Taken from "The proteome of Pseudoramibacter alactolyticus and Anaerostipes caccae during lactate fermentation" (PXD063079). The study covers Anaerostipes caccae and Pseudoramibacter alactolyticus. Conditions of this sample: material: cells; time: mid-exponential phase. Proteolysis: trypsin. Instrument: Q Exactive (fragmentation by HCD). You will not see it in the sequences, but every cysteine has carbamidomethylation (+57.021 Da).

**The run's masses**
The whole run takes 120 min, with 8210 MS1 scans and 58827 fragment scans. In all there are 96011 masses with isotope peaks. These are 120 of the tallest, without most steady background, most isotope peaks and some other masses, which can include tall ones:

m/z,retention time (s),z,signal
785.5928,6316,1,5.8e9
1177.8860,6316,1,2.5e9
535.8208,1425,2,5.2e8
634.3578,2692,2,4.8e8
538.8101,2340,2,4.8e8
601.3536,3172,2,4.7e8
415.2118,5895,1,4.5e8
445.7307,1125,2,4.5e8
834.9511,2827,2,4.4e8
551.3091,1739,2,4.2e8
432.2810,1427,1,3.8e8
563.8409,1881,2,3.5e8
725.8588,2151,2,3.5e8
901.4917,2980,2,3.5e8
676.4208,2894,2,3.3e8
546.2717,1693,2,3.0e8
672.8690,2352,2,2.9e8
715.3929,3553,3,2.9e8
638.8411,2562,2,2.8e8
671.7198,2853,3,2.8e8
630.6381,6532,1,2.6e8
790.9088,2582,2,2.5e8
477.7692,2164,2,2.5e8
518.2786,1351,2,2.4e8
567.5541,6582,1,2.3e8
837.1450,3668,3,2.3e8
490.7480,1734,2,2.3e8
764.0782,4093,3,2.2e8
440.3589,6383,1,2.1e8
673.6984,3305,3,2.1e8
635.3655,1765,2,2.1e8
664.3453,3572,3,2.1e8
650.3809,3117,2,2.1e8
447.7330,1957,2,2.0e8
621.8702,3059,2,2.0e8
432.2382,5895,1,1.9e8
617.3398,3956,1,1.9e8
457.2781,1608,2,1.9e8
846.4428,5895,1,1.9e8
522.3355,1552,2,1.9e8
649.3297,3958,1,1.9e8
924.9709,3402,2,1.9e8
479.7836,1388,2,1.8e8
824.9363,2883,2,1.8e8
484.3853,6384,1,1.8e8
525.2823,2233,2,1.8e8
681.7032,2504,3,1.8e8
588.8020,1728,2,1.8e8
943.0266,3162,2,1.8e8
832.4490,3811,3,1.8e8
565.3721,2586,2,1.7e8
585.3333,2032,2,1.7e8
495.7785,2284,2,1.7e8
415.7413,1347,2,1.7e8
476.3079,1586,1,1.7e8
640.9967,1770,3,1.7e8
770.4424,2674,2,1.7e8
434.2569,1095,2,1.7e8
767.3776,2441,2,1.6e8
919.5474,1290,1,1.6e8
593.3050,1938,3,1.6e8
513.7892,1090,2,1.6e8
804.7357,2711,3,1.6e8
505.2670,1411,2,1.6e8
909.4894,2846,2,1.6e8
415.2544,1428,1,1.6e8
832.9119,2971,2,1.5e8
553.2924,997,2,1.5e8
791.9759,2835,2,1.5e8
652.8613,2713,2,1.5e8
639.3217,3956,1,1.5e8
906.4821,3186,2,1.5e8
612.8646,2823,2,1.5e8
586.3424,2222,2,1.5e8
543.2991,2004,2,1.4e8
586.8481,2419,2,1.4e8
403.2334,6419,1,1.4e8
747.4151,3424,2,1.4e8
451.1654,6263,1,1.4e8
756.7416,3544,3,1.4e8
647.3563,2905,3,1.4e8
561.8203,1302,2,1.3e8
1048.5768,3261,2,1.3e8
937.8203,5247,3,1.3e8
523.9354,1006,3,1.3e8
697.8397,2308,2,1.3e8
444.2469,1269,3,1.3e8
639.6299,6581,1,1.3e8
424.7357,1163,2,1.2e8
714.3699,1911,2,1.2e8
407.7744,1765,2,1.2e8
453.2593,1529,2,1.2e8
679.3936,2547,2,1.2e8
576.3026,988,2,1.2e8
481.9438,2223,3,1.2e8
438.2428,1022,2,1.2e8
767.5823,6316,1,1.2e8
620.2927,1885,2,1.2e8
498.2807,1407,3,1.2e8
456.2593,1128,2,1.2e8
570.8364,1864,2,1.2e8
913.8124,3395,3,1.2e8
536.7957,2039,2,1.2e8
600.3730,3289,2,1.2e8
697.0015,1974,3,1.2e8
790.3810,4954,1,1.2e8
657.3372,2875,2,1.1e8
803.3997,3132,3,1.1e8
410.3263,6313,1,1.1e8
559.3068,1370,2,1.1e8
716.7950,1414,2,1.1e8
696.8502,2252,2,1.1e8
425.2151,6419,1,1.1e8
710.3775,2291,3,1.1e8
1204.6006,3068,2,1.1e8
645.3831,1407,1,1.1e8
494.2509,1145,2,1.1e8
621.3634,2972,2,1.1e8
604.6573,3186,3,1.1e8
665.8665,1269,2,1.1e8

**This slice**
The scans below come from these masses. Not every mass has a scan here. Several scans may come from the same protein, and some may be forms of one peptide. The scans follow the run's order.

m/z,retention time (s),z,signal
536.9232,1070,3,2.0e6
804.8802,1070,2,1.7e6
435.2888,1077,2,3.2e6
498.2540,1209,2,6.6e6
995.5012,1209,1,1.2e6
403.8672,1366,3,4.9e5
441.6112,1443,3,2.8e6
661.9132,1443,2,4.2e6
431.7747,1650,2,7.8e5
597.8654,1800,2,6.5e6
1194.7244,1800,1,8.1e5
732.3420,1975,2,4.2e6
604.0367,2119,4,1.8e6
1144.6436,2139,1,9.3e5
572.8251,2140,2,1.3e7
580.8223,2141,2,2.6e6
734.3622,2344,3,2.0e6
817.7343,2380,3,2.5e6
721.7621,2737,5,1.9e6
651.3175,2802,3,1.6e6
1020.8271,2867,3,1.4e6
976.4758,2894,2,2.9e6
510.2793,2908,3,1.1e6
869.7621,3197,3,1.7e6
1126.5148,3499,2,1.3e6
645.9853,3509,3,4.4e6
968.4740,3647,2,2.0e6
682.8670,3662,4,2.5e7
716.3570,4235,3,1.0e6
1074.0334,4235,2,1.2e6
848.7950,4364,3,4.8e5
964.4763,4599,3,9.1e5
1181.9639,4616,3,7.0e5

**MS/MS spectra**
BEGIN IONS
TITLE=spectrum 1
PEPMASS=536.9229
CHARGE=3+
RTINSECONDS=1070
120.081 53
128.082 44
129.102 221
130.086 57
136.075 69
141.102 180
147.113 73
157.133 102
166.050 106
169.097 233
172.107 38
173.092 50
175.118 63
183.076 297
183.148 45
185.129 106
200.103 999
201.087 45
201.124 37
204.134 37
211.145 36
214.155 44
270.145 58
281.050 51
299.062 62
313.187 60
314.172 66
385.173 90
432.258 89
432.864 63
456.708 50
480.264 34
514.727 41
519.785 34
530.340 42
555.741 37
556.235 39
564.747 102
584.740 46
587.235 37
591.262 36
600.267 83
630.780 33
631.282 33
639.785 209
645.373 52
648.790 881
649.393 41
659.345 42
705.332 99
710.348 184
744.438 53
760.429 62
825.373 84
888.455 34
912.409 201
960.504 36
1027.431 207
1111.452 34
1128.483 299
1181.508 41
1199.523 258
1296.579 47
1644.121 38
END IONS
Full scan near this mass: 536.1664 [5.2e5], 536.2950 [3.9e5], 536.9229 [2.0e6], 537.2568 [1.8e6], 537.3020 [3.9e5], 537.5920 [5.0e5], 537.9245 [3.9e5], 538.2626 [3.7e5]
Peak identities: 147.113 (y1 +K), 432.258 (y3 +RE), 710.348 (y5 +YD), 825.373 (y6 +D), 912.409 (y7 +S), 456.708 (y7²⁺), 1027.431 (y8 +D), 1128.483 (y9 +T), 564.747 (y9²⁺), 1199.523 (y10 +A), 600.267 (y10²⁺), 1296.579 (y11 +P), 648.790 (y11²⁺), 432.864 (y11³⁺), 705.332 (y12²⁺ +I), 200.103 (b2 +AQ), 313.187 (b3 +I), 129.102 (y1-H2O), 130.086 (y1-NH3), 1111.452 (y9-NH3), 555.741 (y9-H2O²⁺), 556.235 (y9-NH3²⁺), 1181.508 (y10-H2O), 591.262 (y10-H2O²⁺), 639.785 (y11-H2O²⁺), 183.076 (b2-NH3), 172.107 (a2), 141.102 (internal PA-CO), 169.097 (internal PA), 173.092 (internal AT), 183.148 (internal IP-CO), 211.145 (internal IP), 270.145 (internal PAT), 385.173 (internal PATD), 587.235 (internal PATDSD), 136.075 (immonium Y)
Proposed sequence: AQIPATDSDYDREK - secure
Source protein: Chaperonin GroEL (groL, E6MF26, Pseudoramibacter alactolyticus)

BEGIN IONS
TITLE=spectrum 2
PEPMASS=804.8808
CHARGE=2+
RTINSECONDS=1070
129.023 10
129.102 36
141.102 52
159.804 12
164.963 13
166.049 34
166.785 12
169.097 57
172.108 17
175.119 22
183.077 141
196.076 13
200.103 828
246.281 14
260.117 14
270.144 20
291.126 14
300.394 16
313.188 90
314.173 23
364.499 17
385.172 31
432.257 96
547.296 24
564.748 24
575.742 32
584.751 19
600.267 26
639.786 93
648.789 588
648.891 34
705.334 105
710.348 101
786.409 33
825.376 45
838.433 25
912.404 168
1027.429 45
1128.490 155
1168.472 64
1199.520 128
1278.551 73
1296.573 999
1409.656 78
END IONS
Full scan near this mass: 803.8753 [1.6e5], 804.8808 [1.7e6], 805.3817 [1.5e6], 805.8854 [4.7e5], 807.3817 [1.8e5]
Same neutral mass as scan 1, in a different charge state and at about the same time. The peaks in common include scan 1's y8, y9, y9²⁺, y10, y10²⁺, y11, y11²⁺ and y12²⁺.
Peak identities: 432.257 (y3 +REK), 710.348 (y5 +YD), 825.376 (y6 +D), 912.404 (y7 +S), 1027.429 (y8 +D), 1128.490 (y9 +T), 564.748 (y9²⁺), 1199.520 (y10 +A), 600.267 (y10²⁺), 1296.573 (y11 +P), 648.789 (y11²⁺), 1409.656 (y12 +I), 705.334 (y12²⁺), 200.103 (b2 +AQ), 313.188 (b3 +I), 129.102 (y1-H2O), 1278.551 (y11-H2O), 639.786 (y11-H2O²⁺), 183.077 (b2-NH3), 172.108 (a2), 141.102 (internal PA-CO), 169.097 (internal PA), 270.144 (internal PAT), 385.172 (internal PATD)
Proposed sequence: AQIPATDSDYDREK - secure
Source protein: Chaperonin GroEL (groL, E6MF26, Pseudoramibacter alactolyticus)

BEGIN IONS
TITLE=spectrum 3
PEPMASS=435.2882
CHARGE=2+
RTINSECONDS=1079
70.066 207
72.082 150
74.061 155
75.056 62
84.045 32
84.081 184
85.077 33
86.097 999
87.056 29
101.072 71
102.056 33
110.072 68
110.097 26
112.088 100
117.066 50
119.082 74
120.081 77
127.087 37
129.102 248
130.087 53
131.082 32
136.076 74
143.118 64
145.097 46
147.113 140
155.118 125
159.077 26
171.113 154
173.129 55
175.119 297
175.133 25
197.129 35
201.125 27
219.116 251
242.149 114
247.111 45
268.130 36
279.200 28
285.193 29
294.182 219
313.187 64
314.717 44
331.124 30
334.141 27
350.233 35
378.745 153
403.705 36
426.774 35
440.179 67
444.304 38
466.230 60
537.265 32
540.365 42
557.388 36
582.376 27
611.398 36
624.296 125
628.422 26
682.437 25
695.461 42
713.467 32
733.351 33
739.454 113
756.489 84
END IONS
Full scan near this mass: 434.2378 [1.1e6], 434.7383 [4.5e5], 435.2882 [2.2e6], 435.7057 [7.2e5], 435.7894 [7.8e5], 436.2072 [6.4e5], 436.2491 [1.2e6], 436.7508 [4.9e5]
Peak identities: 175.119 (y1 +R), 444.304 (y3 +IR), 557.388 (y4 +I), 279.200 (y4²⁺), 628.422 (y5 +A), 314.717 (y5²⁺), 350.233 (y6²⁺ +A), 756.489 (y7 +G), 378.745 (y7²⁺), 171.113 (b2 +IG), 242.149 (b3 +A), 313.187 (b4 +A), 695.461 (b7 +IIR), 540.365 (y4-NH3), 611.398 (y5-NH3), 682.437 (y6-NH3), 739.454 (y7-NH3), 143.118 (a2), 285.193 (a4), 426.774 (p-NH3²⁺), 86.097 (immonium L/I), 112.088 (immonium R-NH3)
Proposed sequence: IGAAIIRR - secure
Source protein: Chaperonin GroEL (groL, E6MF26, Pseudoramibacter alactolyticus)
Likely co-fragmented peptide: M(ox)VSAGDFK/2 at m/z 435.71, with 147.113 (y1), 247.111 (b2), 294.182 (y2), 334.141 (b3), 466.230 (y4), 537.265 (y5), 624.296 (y6)

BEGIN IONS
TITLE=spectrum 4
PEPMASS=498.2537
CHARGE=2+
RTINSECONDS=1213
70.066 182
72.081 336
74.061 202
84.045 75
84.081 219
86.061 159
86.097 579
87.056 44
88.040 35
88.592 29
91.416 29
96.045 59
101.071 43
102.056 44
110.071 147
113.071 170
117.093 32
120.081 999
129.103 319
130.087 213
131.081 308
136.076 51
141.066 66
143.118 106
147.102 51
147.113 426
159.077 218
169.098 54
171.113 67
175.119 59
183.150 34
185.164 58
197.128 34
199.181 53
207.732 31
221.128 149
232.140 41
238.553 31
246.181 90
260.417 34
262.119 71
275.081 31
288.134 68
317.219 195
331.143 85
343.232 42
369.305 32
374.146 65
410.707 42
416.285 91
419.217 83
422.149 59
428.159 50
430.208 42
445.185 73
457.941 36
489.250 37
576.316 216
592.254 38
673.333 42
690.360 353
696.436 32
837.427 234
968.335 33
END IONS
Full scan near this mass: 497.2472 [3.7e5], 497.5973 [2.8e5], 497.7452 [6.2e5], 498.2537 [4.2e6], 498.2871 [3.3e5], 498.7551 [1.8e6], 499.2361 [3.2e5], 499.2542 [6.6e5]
Peak identities: 147.113 (y1 +K), 246.181 (y2 +V), 317.219 (y3 +A), 416.285 (y4 +V), 576.316 (y5 +C), 690.360 (y6 +N), 837.427 (y7 +F), 419.217 (y7²⁺), 159.077 (b2 +GT), 129.103 (y1-H2O), 130.087 (y1-NH3), 673.333 (y6-NH3), 410.707 (y7-NH3²⁺), 141.066 (b2-H2O), 288.134 (b3-H2O), 131.081 (a2), 489.250 (p-H2O²⁺), 143.118 (internal VA-CO), 171.113 (internal VA), 262.119 (internal FN), 275.081 (internal NC), 331.143 (internal CVA), 422.149 (internal FNC), 430.208 (internal CVAV), 445.185 (internal NCVA), 72.081 (immonium V), 74.061 (immonium T), 84.081 (immonium K-NH3), 87.056 (immonium N), 120.081 (immonium F)
Proposed sequence: GTFNCVAVK - secure
Source protein: Chaperonin GroEL (groL, E6MF26, Pseudoramibacter alactolyticus)

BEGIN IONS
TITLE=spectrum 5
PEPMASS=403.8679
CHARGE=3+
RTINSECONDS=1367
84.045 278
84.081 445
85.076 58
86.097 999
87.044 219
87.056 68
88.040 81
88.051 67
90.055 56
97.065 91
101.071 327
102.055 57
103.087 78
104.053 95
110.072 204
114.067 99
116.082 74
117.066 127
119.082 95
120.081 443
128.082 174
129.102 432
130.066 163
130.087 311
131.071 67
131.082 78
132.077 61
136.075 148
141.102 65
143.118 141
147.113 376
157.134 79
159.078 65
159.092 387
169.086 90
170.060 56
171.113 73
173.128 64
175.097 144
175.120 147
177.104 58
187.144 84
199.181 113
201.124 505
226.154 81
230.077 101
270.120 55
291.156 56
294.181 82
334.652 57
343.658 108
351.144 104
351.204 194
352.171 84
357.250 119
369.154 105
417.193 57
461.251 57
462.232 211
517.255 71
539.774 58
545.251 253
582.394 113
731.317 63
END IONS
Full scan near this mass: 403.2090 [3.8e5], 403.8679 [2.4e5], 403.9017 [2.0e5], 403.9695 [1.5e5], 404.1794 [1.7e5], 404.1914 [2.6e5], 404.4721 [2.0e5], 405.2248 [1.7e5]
Peak identities: 147.113 (y1 +K), 294.181 (y2 +F), 351.204 (y3 +G), 539.774 (y8²⁺), 417.193 (b3 +MRE), 545.251 (b4 +Q), 731.317 (b5 +W), 129.102 (y1-H2O), 130.087 (y1-NH3), 461.251 (y4-H2O), 462.232 (y4-NH3), 517.255 (a4), 84.045 (immonium E-H2O), 84.081 (immonium K-NH3), 101.071 (immonium Q), 102.055 (immonium E), 104.053 (immonium M), 120.081 (immonium F), 159.092 (immonium W)
Proposed sequence: MREQWQGFK - secure
Source protein: Formate acetyltransferase (pflB, E6MHQ6, Pseudoramibacter alactolyticus)

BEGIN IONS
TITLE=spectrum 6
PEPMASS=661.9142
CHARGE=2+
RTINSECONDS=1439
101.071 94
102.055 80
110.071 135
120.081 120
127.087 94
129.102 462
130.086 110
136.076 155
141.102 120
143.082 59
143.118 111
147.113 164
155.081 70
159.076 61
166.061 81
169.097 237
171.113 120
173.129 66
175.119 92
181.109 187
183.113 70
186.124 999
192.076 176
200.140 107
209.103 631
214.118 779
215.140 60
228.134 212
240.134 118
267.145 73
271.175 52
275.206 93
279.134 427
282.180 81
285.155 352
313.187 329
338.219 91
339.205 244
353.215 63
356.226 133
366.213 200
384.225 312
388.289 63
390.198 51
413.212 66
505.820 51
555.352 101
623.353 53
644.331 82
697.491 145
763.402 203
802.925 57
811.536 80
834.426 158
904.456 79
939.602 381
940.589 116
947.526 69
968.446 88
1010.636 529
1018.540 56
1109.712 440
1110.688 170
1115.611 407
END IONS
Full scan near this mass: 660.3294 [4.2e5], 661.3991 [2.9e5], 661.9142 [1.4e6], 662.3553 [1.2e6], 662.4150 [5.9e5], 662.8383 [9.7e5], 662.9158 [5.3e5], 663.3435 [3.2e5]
Peak identities: 147.113 (y1 +K), 275.206 (y2 +K), 388.289 (y3 +L), 697.491 (y6 +PIV), 811.536 (y7 +N), 939.602 (y9 +GA), 1010.636 (y10 +A), 505.820 (y10²⁺), 1109.712 (y11 +V), 555.352 (y11²⁺), 214.118 (b2 +NV), 313.187 (b3 +V), 384.225 (b4 +A), 129.102 (y1-H2O), 130.086 (y1-NH3), 366.213 (b4-H2O), 186.124 (a2), 356.226 (a4), 143.118 (internal VA-CO), 171.113 (internal VA), 228.134 (internal VAG)
Proposed sequence: NVVAGANPIVLKK - secure
Source protein: Chaperonin GroEL (groL, E6MF26, Pseudoramibacter alactolyticus)

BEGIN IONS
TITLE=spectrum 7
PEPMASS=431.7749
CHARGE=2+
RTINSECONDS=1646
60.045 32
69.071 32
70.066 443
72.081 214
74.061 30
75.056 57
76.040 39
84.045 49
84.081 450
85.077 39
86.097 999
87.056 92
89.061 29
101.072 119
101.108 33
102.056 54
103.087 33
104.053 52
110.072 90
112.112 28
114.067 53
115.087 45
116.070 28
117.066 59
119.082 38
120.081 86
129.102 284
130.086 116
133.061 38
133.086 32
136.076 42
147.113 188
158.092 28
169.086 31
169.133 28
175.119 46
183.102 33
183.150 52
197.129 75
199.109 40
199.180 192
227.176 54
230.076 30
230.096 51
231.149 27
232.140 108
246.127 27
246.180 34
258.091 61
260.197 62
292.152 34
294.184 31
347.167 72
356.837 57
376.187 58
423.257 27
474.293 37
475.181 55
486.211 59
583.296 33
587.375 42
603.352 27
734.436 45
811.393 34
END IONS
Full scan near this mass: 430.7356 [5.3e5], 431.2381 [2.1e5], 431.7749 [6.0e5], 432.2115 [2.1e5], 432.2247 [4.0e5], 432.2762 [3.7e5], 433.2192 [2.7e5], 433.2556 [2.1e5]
Peak identities: 147.113 (y1 +K), 260.197 (y2 +I), 587.375 (y5 +DLV), 734.436 (y6 +F), 603.352 (b5), 129.102 (y1-H2O), 130.086 (y1-NH3), 101.108 (a1), 423.257 (p-NH3²⁺), 376.187 (internal FDL), 72.081 (immonium V), 84.081 (immonium K-NH3), 86.097 (immonium L/I), 120.081 (immonium F)
Proposed sequence: KFDLVIK - uncertain
Source protein: Dihydropyrimidinase (hydA, B0MHJ3, Anaerostipes caccae), if the peptide is right

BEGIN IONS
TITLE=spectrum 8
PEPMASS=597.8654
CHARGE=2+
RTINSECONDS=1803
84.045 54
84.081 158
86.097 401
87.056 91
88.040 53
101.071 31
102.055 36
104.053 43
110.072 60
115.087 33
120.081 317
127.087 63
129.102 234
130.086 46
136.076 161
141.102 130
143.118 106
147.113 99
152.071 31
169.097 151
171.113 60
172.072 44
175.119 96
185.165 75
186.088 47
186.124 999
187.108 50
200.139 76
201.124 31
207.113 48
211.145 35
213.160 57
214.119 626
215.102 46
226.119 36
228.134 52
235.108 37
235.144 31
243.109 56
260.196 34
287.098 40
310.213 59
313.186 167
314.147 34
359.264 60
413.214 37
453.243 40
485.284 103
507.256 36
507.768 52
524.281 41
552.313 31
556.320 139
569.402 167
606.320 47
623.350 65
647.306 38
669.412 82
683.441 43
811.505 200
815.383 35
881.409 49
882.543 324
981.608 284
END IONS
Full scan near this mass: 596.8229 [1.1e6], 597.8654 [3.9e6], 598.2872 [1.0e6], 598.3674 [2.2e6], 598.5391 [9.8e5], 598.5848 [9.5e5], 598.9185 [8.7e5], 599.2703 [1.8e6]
Compared with scan 6, this peptide measures about 128.10 Da lighter. The peaks in common include that scan's b2, b3 and y1. Moved by the same mass: that scan's y3 to 260.196 (y2 here), y6 to 569.402 (y5 here), y7 to 683.441 (y6 here), y9 to 811.505 (y8 here), y10 to 882.543 (y9 here).
Peak identities: 147.113 (y1 +K), 260.196 (y2 +L), 359.264 (y3 +V), 569.402 (y5 +PI), 683.441 (y6 +N), 811.505 (y8 +GA), 882.543 (y9 +A), 981.608 (y10 +V), 214.119 (b2 +NV), 313.186 (b3 +V), 129.102 (y1-H2O), 130.086 (y1-NH3), 87.056 (a1), 186.124 (a2), 143.118 (internal VA-CO), 171.113 (internal VA), 185.165 (internal IV-CO), 186.088 (internal AN), 211.145 (internal PI), 213.160 (internal IV), 228.134 (internal VAG), 243.109 (internal GAN), 310.213 (internal PIV), 314.147 (internal AGAN), 84.081 (immonium K-NH3), 86.097 (immonium L/I)
Proposed sequence: NVVAGANPIVLK - secure
Source protein: Chaperonin GroEL (groL, E6MF26, Pseudoramibacter alactolyticus)

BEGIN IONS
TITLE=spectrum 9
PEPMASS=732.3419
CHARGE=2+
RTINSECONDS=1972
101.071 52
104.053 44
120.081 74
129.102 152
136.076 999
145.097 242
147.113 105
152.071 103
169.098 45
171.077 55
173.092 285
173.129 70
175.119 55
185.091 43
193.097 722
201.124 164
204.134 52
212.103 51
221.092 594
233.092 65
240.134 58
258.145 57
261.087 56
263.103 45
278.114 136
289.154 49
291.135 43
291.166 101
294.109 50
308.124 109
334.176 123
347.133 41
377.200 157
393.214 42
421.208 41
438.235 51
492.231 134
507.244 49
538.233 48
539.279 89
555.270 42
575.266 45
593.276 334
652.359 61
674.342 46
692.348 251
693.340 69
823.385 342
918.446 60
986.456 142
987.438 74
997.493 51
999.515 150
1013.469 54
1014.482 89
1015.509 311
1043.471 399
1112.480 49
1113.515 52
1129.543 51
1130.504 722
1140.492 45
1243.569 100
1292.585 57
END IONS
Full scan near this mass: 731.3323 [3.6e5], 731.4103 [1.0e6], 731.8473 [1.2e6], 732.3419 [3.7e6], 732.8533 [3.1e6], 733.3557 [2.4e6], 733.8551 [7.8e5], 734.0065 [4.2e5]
Peak identities: 147.113 (y1 +K), 377.200 (y3 +TE), 492.231 (y4 +D), 593.276 (y5 +T), 692.348 (y6 +V), 823.385 (y7 +M), 986.456 (y8 +Y), 1043.471 (y9 +G), 1130.504 (y10 +S), 221.092 (b2 +GY), 334.176 (b3 +L), 421.208 (b4 +S), 129.102 (y1-H2O), 258.145 (y2-H2O), 575.266 (y5-H2O), 674.342 (y6-H2O), 193.097 (a2), 393.214 (a4), 173.129 (internal LS-CO), 201.124 (internal LS), 308.124 (internal SGY), 104.053 (immonium M), 136.076 (immonium Y)
Proposed sequence: GYLSGYMVTDTEK - secure
Source protein: Chaperonin GroEL (groL, E6MF26, Pseudoramibacter alactolyticus)

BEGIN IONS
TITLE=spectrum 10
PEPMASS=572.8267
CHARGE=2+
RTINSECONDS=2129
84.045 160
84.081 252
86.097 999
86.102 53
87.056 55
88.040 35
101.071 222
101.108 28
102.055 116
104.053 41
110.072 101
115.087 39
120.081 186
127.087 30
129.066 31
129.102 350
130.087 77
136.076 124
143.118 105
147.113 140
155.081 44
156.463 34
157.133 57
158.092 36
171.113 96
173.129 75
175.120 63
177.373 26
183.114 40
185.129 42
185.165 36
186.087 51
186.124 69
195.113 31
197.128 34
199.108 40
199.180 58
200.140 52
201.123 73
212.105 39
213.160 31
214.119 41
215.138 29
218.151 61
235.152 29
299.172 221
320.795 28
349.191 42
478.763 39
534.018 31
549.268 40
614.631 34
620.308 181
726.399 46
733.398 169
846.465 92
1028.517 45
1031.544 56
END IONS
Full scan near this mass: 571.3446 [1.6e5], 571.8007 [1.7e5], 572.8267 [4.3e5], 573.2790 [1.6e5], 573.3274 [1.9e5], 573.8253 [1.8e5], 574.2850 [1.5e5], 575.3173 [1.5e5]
Peak identities: 147.113 (y1 +K), 218.151 (y2 +A), 349.191 (y3 +M), 549.268 (y5 +EA), 620.308 (y6 +A), 733.398 (y7 +I), 846.465 (y8 +L), 1031.544 (y10 +GQ), 171.113 (b2 +IG), 299.172 (b3 +Q), 129.102 (y1-H2O), 130.087 (y1-NH3), 200.140 (y2-H2O), 201.123 (y2-NH3), 478.763 (y9-H2O²⁺), 143.118 (a2), 157.133 (internal IA-CO), 158.092 (internal GQ-CO), 185.129 (internal IA), 186.087 (internal GQ), 84.045 (immonium E-H2O), 84.081 (immonium K-NH3), 86.097 (immonium L/I), 101.071 (immonium Q), 101.108 (immonium K), 102.055 (immonium E), 104.053 (immonium M)
Proposed sequence: IGQLIAEAMAK - secure
Source protein: Chaperonin GroEL (groL, E6MF26, Pseudoramibacter alactolyticus)

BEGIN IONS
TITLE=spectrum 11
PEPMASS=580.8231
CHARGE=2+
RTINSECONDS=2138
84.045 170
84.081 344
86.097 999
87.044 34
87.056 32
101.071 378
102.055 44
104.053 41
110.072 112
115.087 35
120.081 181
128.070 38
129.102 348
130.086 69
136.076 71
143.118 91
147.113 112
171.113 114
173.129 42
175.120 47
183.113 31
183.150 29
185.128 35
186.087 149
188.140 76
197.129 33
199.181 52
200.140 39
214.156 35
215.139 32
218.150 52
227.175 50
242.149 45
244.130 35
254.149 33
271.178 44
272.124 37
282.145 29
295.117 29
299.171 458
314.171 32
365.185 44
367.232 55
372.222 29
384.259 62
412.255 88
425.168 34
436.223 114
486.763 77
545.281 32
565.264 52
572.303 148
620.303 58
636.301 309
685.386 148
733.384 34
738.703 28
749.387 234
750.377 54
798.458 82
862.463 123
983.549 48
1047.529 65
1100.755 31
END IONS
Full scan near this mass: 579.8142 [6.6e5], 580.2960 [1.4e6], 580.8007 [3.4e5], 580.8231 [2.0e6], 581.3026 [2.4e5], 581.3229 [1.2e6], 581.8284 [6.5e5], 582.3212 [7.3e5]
Relative to scan 10, this peptide measures about 15.99 Da heavier. The peaks in common include scan 10's b2, b3, y1 and y2. Moved by the same mass: scan 10's y3 to 365.185, y5 to 565.264, y6 to 636.301, y7 to 749.387, y8 to 862.463.
Peak identities: 147.113 (y1 +K), 218.150 (y2 +A), 365.185 (y3 +M(ox)), 436.223 (y4 +A), 565.264 (y5 +E), 636.301 (y6 +A), 749.387 (y7 +I), 862.463 (y8 +L), 171.113 (b2 +IG), 299.171 (b3 +Q), 412.255 (b4 +L), 129.102 (y1-H2O), 130.086 (y1-NH3), 200.140 (y2-H2O), 372.222 (y4-CH4SO), 685.386 (y7-CH4SO), 486.763 (y9-H2O²⁺), 983.549 (y10-CH4SO), 282.145 (b3-NH3), 143.118 (a2), 271.178 (a3), 384.259 (a4), 572.303 (p-NH3²⁺), 185.128 (internal IA), 186.087 (internal GQ), 199.181 (internal LI-CO), 214.156 (internal QL-CO), 227.175 (internal LI), 242.149 (internal QL), 272.124 (internal AEA), 314.171 (internal IAE), 84.045 (immonium E-H2O), 84.081 (immonium K-NH3), 86.097 (immonium L/I), 101.071 (immonium Q), 102.055 (immonium E), 104.053 (immonium M)
Proposed sequence: IGQLIAEAM(ox)AK - secure
Source protein: Chaperonin GroEL (groL, E6MF26, Pseudoramibacter alactolyticus)

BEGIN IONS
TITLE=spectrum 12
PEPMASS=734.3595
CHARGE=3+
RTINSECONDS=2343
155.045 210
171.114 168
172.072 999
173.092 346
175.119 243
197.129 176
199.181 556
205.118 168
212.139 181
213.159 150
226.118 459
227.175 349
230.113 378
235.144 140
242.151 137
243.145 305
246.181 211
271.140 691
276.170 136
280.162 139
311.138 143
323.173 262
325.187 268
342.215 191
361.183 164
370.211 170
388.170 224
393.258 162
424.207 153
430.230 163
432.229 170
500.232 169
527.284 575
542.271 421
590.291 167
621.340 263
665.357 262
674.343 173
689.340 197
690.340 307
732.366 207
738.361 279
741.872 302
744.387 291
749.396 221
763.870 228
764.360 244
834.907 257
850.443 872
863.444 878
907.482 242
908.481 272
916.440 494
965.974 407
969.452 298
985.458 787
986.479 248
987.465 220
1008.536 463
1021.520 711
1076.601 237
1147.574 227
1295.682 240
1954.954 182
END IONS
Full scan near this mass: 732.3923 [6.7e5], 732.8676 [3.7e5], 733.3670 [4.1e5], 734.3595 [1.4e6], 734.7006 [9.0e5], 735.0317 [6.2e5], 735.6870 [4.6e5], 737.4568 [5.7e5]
Peak identities: 246.181 (y2 +VK), 197.129 (y3²⁺ +F), 863.444 (y8), 432.229 (y8²⁺), 1021.520 (y10 +GT), 741.872 (y14²⁺), 834.907 (y16²⁺ +AD), 916.440 (y17²⁺ +Y), 965.974 (y18²⁺ +V), 172.072 (b2 +GN), 271.140 (b3 +V), 370.211 (b4 +V), 155.045 (b2-NH3), 969.452 (b19-H2O²⁺), 243.145 (a3), 342.215 (a4)
Proposed sequence: GNVVYADGEFKGTPGMGQFVK - probable
Source protein: Dihydropyrimidinase (hydA, B0MHJ3, Anaerostipes caccae)

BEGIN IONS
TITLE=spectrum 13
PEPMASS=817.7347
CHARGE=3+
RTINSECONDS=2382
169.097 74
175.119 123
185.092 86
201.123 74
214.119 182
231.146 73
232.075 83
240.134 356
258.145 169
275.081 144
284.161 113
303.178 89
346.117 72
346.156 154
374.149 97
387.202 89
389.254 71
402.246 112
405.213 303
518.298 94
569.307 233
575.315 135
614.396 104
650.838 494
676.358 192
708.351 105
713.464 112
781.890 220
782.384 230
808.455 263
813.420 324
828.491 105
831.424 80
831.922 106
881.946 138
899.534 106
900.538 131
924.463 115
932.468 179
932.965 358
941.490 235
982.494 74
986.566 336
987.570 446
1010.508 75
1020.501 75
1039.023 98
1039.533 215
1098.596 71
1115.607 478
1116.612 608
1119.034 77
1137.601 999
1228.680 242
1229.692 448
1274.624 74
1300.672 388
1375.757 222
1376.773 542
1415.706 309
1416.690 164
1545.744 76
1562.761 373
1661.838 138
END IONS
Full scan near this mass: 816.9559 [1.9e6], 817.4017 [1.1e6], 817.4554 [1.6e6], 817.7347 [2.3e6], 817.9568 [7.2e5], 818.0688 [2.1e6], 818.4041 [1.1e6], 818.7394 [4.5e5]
Peak identities: 175.119 (y1 +R), 389.254 (y3 +TI), 518.298 (y4 +E), 575.315 (y5 +G), 676.358 (y6 +T), 813.420 (y7 +H), 941.490 (y8 +Q), 1137.601 (y10 +PV), 569.307 (y10²⁺), 1300.672 (y11 +Y), 650.838 (y11²⁺), 1415.706 (y12 +D), 708.351 (y12²⁺), 1562.761 (y13 +F), 781.890 (y13²⁺), 1661.838 (y14 +V), 831.424 (y14²⁺), 881.946 (y15²⁺ +T), 932.468 (y16²⁺ +T), 1010.508 (y18²⁺ +GV), 1039.023 (y19²⁺ +G), 1119.034 (y20²⁺ +C), 214.119 (b3 +AAA), 374.149 (b4 +C), 924.463 (y8-NH3), 1545.744 (y13-NH3), 346.156 (a4), 201.123 (internal VT), 232.075 (internal AC), 240.134 (internal GVT-H2O), 258.145 (internal GVT), 275.081 (internal CGG), 346.117 (internal ACGG), 831.922 (y14²⁺ iso1), 932.965 (y16²⁺ iso1), 1039.533 (y19²⁺ iso1)
Proposed sequence: AAACGGVTTVFDYPVQHTGETIR with an M+1 precursor - secure
Source protein: Dihydropyrimidinase (hydA, B0MHJ3, Anaerostipes caccae)

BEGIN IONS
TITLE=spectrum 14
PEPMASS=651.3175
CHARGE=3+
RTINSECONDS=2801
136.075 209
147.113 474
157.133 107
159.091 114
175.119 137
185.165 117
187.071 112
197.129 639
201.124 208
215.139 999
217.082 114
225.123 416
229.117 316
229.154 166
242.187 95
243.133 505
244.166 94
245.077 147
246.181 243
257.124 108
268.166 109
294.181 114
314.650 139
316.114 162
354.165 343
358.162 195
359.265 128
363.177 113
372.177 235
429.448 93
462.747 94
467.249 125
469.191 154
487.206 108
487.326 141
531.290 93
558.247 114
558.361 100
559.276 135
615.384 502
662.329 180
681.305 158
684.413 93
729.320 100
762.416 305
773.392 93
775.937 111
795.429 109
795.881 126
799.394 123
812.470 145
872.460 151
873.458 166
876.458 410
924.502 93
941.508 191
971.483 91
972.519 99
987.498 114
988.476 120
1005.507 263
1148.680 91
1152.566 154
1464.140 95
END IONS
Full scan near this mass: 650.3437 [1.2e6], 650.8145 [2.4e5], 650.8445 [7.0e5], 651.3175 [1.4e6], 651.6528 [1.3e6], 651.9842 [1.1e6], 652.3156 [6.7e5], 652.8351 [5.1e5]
Peak identities: 147.113 (y1 +K), 246.181 (y2 +V), 359.265 (y3 +I), 487.326 (y4 +Q), 244.166 (y4²⁺), 558.361 (y5 +A), 615.384 (y6 +G), 762.416 (y7 +M(ox)), 876.458 (y8 +N), 1005.507 (y9 +E), 1152.566 (y10 +F), 243.133 (b2 +EI), 372.177 (b3 +E), 729.320 (b6 +LED), 229.154 (y2-NH3), 941.508 (y9-CH4SO), 987.498 (y9-H2O), 988.476 (y9-NH3), 225.123 (b2-H2O), 354.165 (b3-H2O), 467.249 (b4-H2O), 215.139 (a2), 187.071 (internal DA), 217.082 (internal ED-CO), 245.077 (internal ED), 257.124 (internal GAQ), 316.114 (internal EDA), 358.162 (internal LED), 487.206 (internal ELED)
Proposed sequence: EIELEDAFENM(ox)GAQIVK - uncertain or EIELEDAFENM(ox)GAQLVK - uncertain
Source protein: Chaperonin GroEL (groL, E6MF26, Pseudoramibacter alactolyticus)

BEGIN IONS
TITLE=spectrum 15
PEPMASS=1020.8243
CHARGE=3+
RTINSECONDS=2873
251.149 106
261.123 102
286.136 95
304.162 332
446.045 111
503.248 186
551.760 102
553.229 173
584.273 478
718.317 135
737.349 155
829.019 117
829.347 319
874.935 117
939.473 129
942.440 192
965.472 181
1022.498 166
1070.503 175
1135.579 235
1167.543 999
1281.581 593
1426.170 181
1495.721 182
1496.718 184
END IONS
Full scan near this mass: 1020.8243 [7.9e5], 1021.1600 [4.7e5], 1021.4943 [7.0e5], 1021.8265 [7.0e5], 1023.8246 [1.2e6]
Peak identities: 304.162 (y2 +ER), 829.347 (y7), 942.440 (y8 +L), 1070.503 (y10 +GA), 1167.543 (y11 +P), 584.273 (y11²⁺), 1281.581 (y12 +N), 1495.721 (y14 +TI), 503.248 (b4), 737.349 (b6 +YA), 965.472 (b8 +LD), 1022.498 (b9 +G), 1135.579 (b10 +I), 261.123 (internal PY), 553.229 (internal PYEY), 1496.718 (y14 iso1)
Proposed sequence: LPYEYALDGISNTQTINPGALGHSEDER - probable
Source protein: Formate acetyltransferase (pflB, E6MHQ6, Pseudoramibacter alactolyticus)

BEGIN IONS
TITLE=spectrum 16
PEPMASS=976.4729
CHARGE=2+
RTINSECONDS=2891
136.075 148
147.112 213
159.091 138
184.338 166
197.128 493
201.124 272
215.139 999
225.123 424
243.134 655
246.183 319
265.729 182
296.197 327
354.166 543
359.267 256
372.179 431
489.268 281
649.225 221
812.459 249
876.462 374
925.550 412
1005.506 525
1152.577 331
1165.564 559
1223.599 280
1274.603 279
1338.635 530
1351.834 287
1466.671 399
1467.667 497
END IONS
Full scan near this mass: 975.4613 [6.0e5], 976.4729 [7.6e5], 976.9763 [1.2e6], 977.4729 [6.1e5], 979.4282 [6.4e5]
Peak identities: 147.112 (y1 +K), 246.183 (y2 +V), 359.267 (y3 +I), 876.462 (y8), 1005.506 (y9 +E), 1152.577 (y10 +F), 1223.599 (y11 +A), 1338.635 (y12 +D), 1467.667 (y13 +E), 243.134 (b2 +EI), 372.179 (b3 +E), 812.459 (y8-CH4SO), 225.123 (b2-H2O), 354.166 (b3-H2O), 215.139 (a2)
Proposed sequence: EIELEDAFENM(ox)GAQIVK - uncertain or EIELEDAFENM(ox)GAQLVK - uncertain
Source protein: Chaperonin GroEL (groL, E6MF26, Pseudoramibacter alactolyticus)

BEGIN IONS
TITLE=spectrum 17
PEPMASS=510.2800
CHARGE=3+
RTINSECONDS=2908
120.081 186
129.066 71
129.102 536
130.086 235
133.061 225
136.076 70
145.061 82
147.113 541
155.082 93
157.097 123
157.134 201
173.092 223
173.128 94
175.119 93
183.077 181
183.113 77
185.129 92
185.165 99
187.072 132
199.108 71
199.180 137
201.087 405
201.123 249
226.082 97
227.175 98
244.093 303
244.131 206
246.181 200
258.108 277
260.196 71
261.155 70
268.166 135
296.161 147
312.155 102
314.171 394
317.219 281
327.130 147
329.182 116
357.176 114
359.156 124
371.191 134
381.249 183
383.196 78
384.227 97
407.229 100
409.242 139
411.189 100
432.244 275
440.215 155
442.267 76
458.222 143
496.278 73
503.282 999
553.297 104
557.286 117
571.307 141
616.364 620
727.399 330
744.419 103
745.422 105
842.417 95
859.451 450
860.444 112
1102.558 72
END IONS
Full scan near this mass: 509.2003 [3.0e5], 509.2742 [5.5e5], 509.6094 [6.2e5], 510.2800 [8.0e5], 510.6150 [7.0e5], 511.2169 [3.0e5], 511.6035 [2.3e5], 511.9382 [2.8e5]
Peak identities: 147.113 (y1 +K), 246.181 (y2 +V), 317.219 (y3 +A), 432.244 (y4 +D), 503.282 (y5 +A), 616.364 (y6 +L), 744.419 (y7 +Q), 859.451 (y8 +D), 201.087 (b2 +EA), 314.171 (b3 +L), 571.307 (b6 +ISG), 129.102 (y1-H2O), 130.086 (y1-NH3), 727.399 (y7-NH3), 842.417 (y8-NH3), 183.077 (b2-H2O), 296.161 (b3-H2O), 409.242 (b4-H2O), 496.278 (b5-H2O), 553.297 (b6-H2O), 173.092 (a2), 145.061 (internal SG), 157.097 (internal GV), 157.134 (internal AL-CO), 173.128 (internal IS-CO), 183.113 (internal IS-H2O), 185.129 (internal AL), 187.072 (internal AD), 199.180 (internal LI-CO), 201.123 (internal IS), 227.175 (internal LI), 244.093 (internal DQ), 244.131 (internal SGV), 258.108 (internal ADA), 357.176 (internal DQL), 359.156 (internal SGVD), 371.191 (internal LADA)
Proposed sequence: EALISGVDQLADAVK - secure
Source protein: Chaperonin GroEL (groL, E6MF26, Pseudoramibacter alactolyticus)

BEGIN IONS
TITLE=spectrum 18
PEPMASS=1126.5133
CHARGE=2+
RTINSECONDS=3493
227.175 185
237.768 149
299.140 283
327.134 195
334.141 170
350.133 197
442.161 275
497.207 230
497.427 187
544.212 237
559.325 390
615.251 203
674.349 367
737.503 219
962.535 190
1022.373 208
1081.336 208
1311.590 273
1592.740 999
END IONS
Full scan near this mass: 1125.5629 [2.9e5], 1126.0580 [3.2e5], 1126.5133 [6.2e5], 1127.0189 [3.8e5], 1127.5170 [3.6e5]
Peak identities: 559.325 (y4), 674.349 (y5 +D)
Proposed sequence: MAEQAAENYGYHVNDKFHK - uncertain
Source protein: Formate acetyltransferase (pflB, E6MHQ6, Pseudoramibacter alactolyticus), if the peptide is right

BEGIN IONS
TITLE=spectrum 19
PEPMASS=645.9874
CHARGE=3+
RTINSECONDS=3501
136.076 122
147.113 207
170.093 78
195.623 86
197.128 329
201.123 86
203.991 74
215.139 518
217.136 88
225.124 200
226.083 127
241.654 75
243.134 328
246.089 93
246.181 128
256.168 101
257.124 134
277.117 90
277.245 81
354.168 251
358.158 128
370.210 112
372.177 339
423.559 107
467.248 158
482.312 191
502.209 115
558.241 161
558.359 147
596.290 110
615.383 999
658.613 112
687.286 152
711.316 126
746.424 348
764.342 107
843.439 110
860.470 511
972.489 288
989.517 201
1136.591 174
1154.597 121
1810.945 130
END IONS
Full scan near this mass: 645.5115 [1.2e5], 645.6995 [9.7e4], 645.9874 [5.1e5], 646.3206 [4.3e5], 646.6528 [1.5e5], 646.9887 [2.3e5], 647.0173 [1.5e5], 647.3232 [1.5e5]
Peak identities: 147.113 (y1 +K), 246.181 (y2 +V), 558.359 (y5 +AQI), 615.383 (y6 +G), 746.424 (y7 +M), 860.470 (y8 +N), 989.517 (y9 +E), 1136.591 (y10 +F), 243.134 (b2 +EI), 372.177 (b3 +E), 843.439 (y8-NH3), 972.489 (y9-NH3), 225.124 (b2-H2O), 354.168 (b3-H2O), 467.248 (b4-H2O), 596.290 (b5-H2O), 711.316 (b6-H2O), 215.139 (a2), 246.089 (internal NM), 257.124 (internal GAQ), 277.117 (internal FE), 358.158 (internal LED), 370.210 (internal GAQI)
Proposed sequence: EIELEDAFENMGAQIVK - uncertain or EIELEDAFENMGAQLVK - uncertain
Source protein: Chaperonin GroEL (groL, E6MF26, Pseudoramibacter alactolyticus)

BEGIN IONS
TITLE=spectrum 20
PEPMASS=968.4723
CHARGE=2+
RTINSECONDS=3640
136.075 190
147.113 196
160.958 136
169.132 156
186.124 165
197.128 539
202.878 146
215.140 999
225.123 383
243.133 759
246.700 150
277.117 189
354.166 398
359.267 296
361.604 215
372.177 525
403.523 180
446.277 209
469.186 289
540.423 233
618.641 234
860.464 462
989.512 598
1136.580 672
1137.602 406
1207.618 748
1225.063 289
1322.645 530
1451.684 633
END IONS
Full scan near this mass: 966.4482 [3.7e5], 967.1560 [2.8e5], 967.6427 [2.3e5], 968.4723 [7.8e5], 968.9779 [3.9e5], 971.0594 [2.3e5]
Peak identities: 147.113 (y1 +K), 359.267 (y3 +IV), 860.464 (y8), 989.512 (y9 +E), 1136.580 (y10 +F), 1207.618 (y11 +A), 1322.645 (y12 +D), 1451.684 (y13 +E), 243.133 (b2 +EI), 372.177 (b3 +E), 225.123 (b2-H2O), 354.166 (b3-H2O), 215.140 (a2), 277.117 (internal FE)
Proposed sequence: EIELEDAFENMGAQIVK - uncertain or EIELEDAFENMGAQLVK - uncertain
Source protein: Chaperonin GroEL (groL, E6MF26, Pseudoramibacter alactolyticus)

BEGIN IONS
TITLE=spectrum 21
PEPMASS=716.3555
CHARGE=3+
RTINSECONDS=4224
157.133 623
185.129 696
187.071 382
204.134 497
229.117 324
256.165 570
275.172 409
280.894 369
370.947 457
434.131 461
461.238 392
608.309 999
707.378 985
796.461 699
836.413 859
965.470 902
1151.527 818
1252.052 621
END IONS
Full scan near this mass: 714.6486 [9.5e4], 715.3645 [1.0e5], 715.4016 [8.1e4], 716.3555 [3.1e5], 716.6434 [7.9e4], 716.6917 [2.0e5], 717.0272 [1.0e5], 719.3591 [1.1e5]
Peak identities: 204.134 (y2 +GK), 275.172 (y3 +A), 461.238 (y5 +DA), 608.309 (y6 +F), 707.378 (y7 +V), 836.413 (y8 +E), 965.470 (y9 +E), 1151.527 (y11 +DA), 185.129 (b2 +IA), 256.165 (b3 +A), 796.461 (b8), 157.133 (a2), 187.071 (internal AD)
Proposed sequence: IAAIAENIEADAEEVFDAAGK - secure
Source protein: Dihydropyrimidinase (hydA, B0MHJ3, Anaerostipes caccae)

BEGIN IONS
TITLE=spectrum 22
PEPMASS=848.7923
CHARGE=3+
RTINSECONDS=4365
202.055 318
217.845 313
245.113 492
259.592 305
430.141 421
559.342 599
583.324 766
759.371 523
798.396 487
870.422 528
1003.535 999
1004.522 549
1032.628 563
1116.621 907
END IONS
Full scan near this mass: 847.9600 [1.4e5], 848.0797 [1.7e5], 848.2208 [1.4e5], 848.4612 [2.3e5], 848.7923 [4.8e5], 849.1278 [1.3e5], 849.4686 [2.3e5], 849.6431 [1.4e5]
Peak identities: 559.342 (y5), 1003.535 (y9), 1116.621 (y10 +I), 759.371 (b7)
Proposed sequence: AM(ox)LQDIAILTGGQVISEEVGLELK with an M+1 precursor - uncertain or AM(ox)LQDIAILTGGQ(deam)VISEEVGLELK - outside chance
Source protein: Chaperonin GroEL (groL, E6MF26, Pseudoramibacter alactolyticus), if the peptide is right

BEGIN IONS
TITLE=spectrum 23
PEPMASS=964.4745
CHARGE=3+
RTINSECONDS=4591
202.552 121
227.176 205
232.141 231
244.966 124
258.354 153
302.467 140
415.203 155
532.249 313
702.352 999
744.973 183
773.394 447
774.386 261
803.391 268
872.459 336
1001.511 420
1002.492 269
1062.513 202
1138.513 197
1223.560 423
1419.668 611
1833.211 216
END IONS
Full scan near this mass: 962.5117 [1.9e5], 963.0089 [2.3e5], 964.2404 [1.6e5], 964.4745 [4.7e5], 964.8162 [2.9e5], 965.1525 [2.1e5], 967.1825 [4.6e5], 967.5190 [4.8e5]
Peak identities: 232.141 (y2 +GR), 532.249 (y5 +GQD), 702.352 (y7 +GL), 773.394 (y8 +A), 872.459 (y9 +V), 1001.511 (y10 +E), 1223.560 (b11), 1419.668 (b13 +PV)
Proposed sequence: IPSYNELFSGDPVWATLEVAGLGQDGR - probable
Source protein: Formate acetyltransferase (pflB, E6MHQ6, Pseudoramibacter alactolyticus)

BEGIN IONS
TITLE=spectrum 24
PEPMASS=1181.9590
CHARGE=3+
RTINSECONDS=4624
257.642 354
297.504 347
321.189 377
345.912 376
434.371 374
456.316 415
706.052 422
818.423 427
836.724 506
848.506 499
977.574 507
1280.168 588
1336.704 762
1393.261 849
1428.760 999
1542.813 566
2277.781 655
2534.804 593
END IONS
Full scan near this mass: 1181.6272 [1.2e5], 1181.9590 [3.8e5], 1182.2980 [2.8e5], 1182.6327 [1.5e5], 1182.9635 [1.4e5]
Peak identities: 1280.168 (y24²⁺), 1336.704 (y25²⁺ +L), 1393.261 (y26²⁺ +I), 1428.760 (y27²⁺ +A), 1542.813 (y29²⁺ +DI)
Proposed sequence: AM(ox)LQDIAILTGGQVISEEVGLELKDTTVEQ(deam)LGR - outside chance or AM(ox)LQDIAILTGGQ(deam)VISEEVGLELKDTTVEQLGR - outside chance
Source protein: Chaperonin GroEL (groL, E6MF26, Pseudoramibacter alactolyticus), if the peptide is right

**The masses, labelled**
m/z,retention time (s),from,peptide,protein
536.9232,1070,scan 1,AQIPATDSDYDREK,groL
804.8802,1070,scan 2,AQIPATDSDYDREK,groL
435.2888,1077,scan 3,IGAAIIRR,groL
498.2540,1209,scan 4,GTFNCVAVK,groL
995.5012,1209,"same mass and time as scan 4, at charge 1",GTFNCVAVK,groL
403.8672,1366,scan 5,MREQWQGFK,pflB
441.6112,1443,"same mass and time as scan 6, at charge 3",NVVAGANPIVLKK,groL
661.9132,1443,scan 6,NVVAGANPIVLKK,groL
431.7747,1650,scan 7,KFDLVIK (only a guess),"hydA, if the peptide is right"
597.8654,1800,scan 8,NVVAGANPIVLK,groL
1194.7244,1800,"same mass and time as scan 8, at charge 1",NVVAGANPIVLK,groL
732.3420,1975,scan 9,GYLSGYMVTDTEK,groL
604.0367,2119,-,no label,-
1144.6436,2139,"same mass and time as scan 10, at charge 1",IGQLIAEAMAK,groL
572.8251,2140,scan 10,IGQLIAEAMAK,groL
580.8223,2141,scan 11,IGQLIAEAM(ox)AK,groL
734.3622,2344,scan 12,GNVVYADGEFKGTPGMGQFVK,hydA
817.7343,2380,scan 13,AAACGGVTTVFDYPVQHTGETIR with an M+1 precursor,hydA
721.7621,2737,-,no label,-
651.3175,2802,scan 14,EIELEDAFENM(ox)GAQIVK (I or L uncertain),groL
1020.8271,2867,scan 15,LPYEYALDGISNTQTINPGALGHSEDER,pflB
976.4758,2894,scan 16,EIELEDAFENM(ox)GAQIVK (I or L uncertain),groL
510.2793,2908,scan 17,EALISGVDQLADAVK,groL
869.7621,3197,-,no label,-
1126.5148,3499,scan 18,MAEQAAENYGYHVNDKFHK (uncertain),"pflB, if the peptide is right"
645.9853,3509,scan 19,EIELEDAFENMGAQIVK (I or L uncertain),groL
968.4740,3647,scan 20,EIELEDAFENMGAQIVK (I or L uncertain),groL
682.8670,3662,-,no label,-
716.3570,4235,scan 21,IAAIAENIEADAEEVFDAAGK,hydA
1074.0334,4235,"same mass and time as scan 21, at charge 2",IAAIAENIEADAEEVFDAAGK,hydA
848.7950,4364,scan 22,AM(ox)LQDIAILTGGQVISEEVGLELK with an M+1 precursor (uncertain),"groL, if the peptide is right"
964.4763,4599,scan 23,IPSYNELFSGDPVWATLEVAGLGQDGR,pflB
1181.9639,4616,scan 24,AM(ox)LQDIAILTGGQVISEEVGLELKDTTVEQ(deam)LGR (only a guess),"groL, if the peptide is right"

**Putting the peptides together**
- Scans 1, 2, 3, 4, 6, 8, 9, 10, 11, 14, 16, 17, 19 and 20: 9 peptides of Chaperonin GroEL (groL, E6MF26, Pseudoramibacter alactolyticus). These scans cover residues 13-27, 58-74, 105-117, 156-166, 196-208, 267-275, 349-362 and 437-444 of its 542 residues. Scans 22 and 24 may belong here too.
- Scans 5, 15 and 23: 3 peptides of Formate acetyltransferase (pflB, E6MHQ6, Pseudoramibacter alactolyticus). These scans cover residues 1-9, 313-339 and 646-673 of its 748 residues. Scan 18 may belong here too.
- Scans 12, 13 and 21: 3 peptides of Dihydropyrimidinase (hydA, B0MHJ3, Anaerostipes caccae). These scans cover residues 31-51, 83-105 and 433-453 of its 460 residues. Scan 7 may belong here too.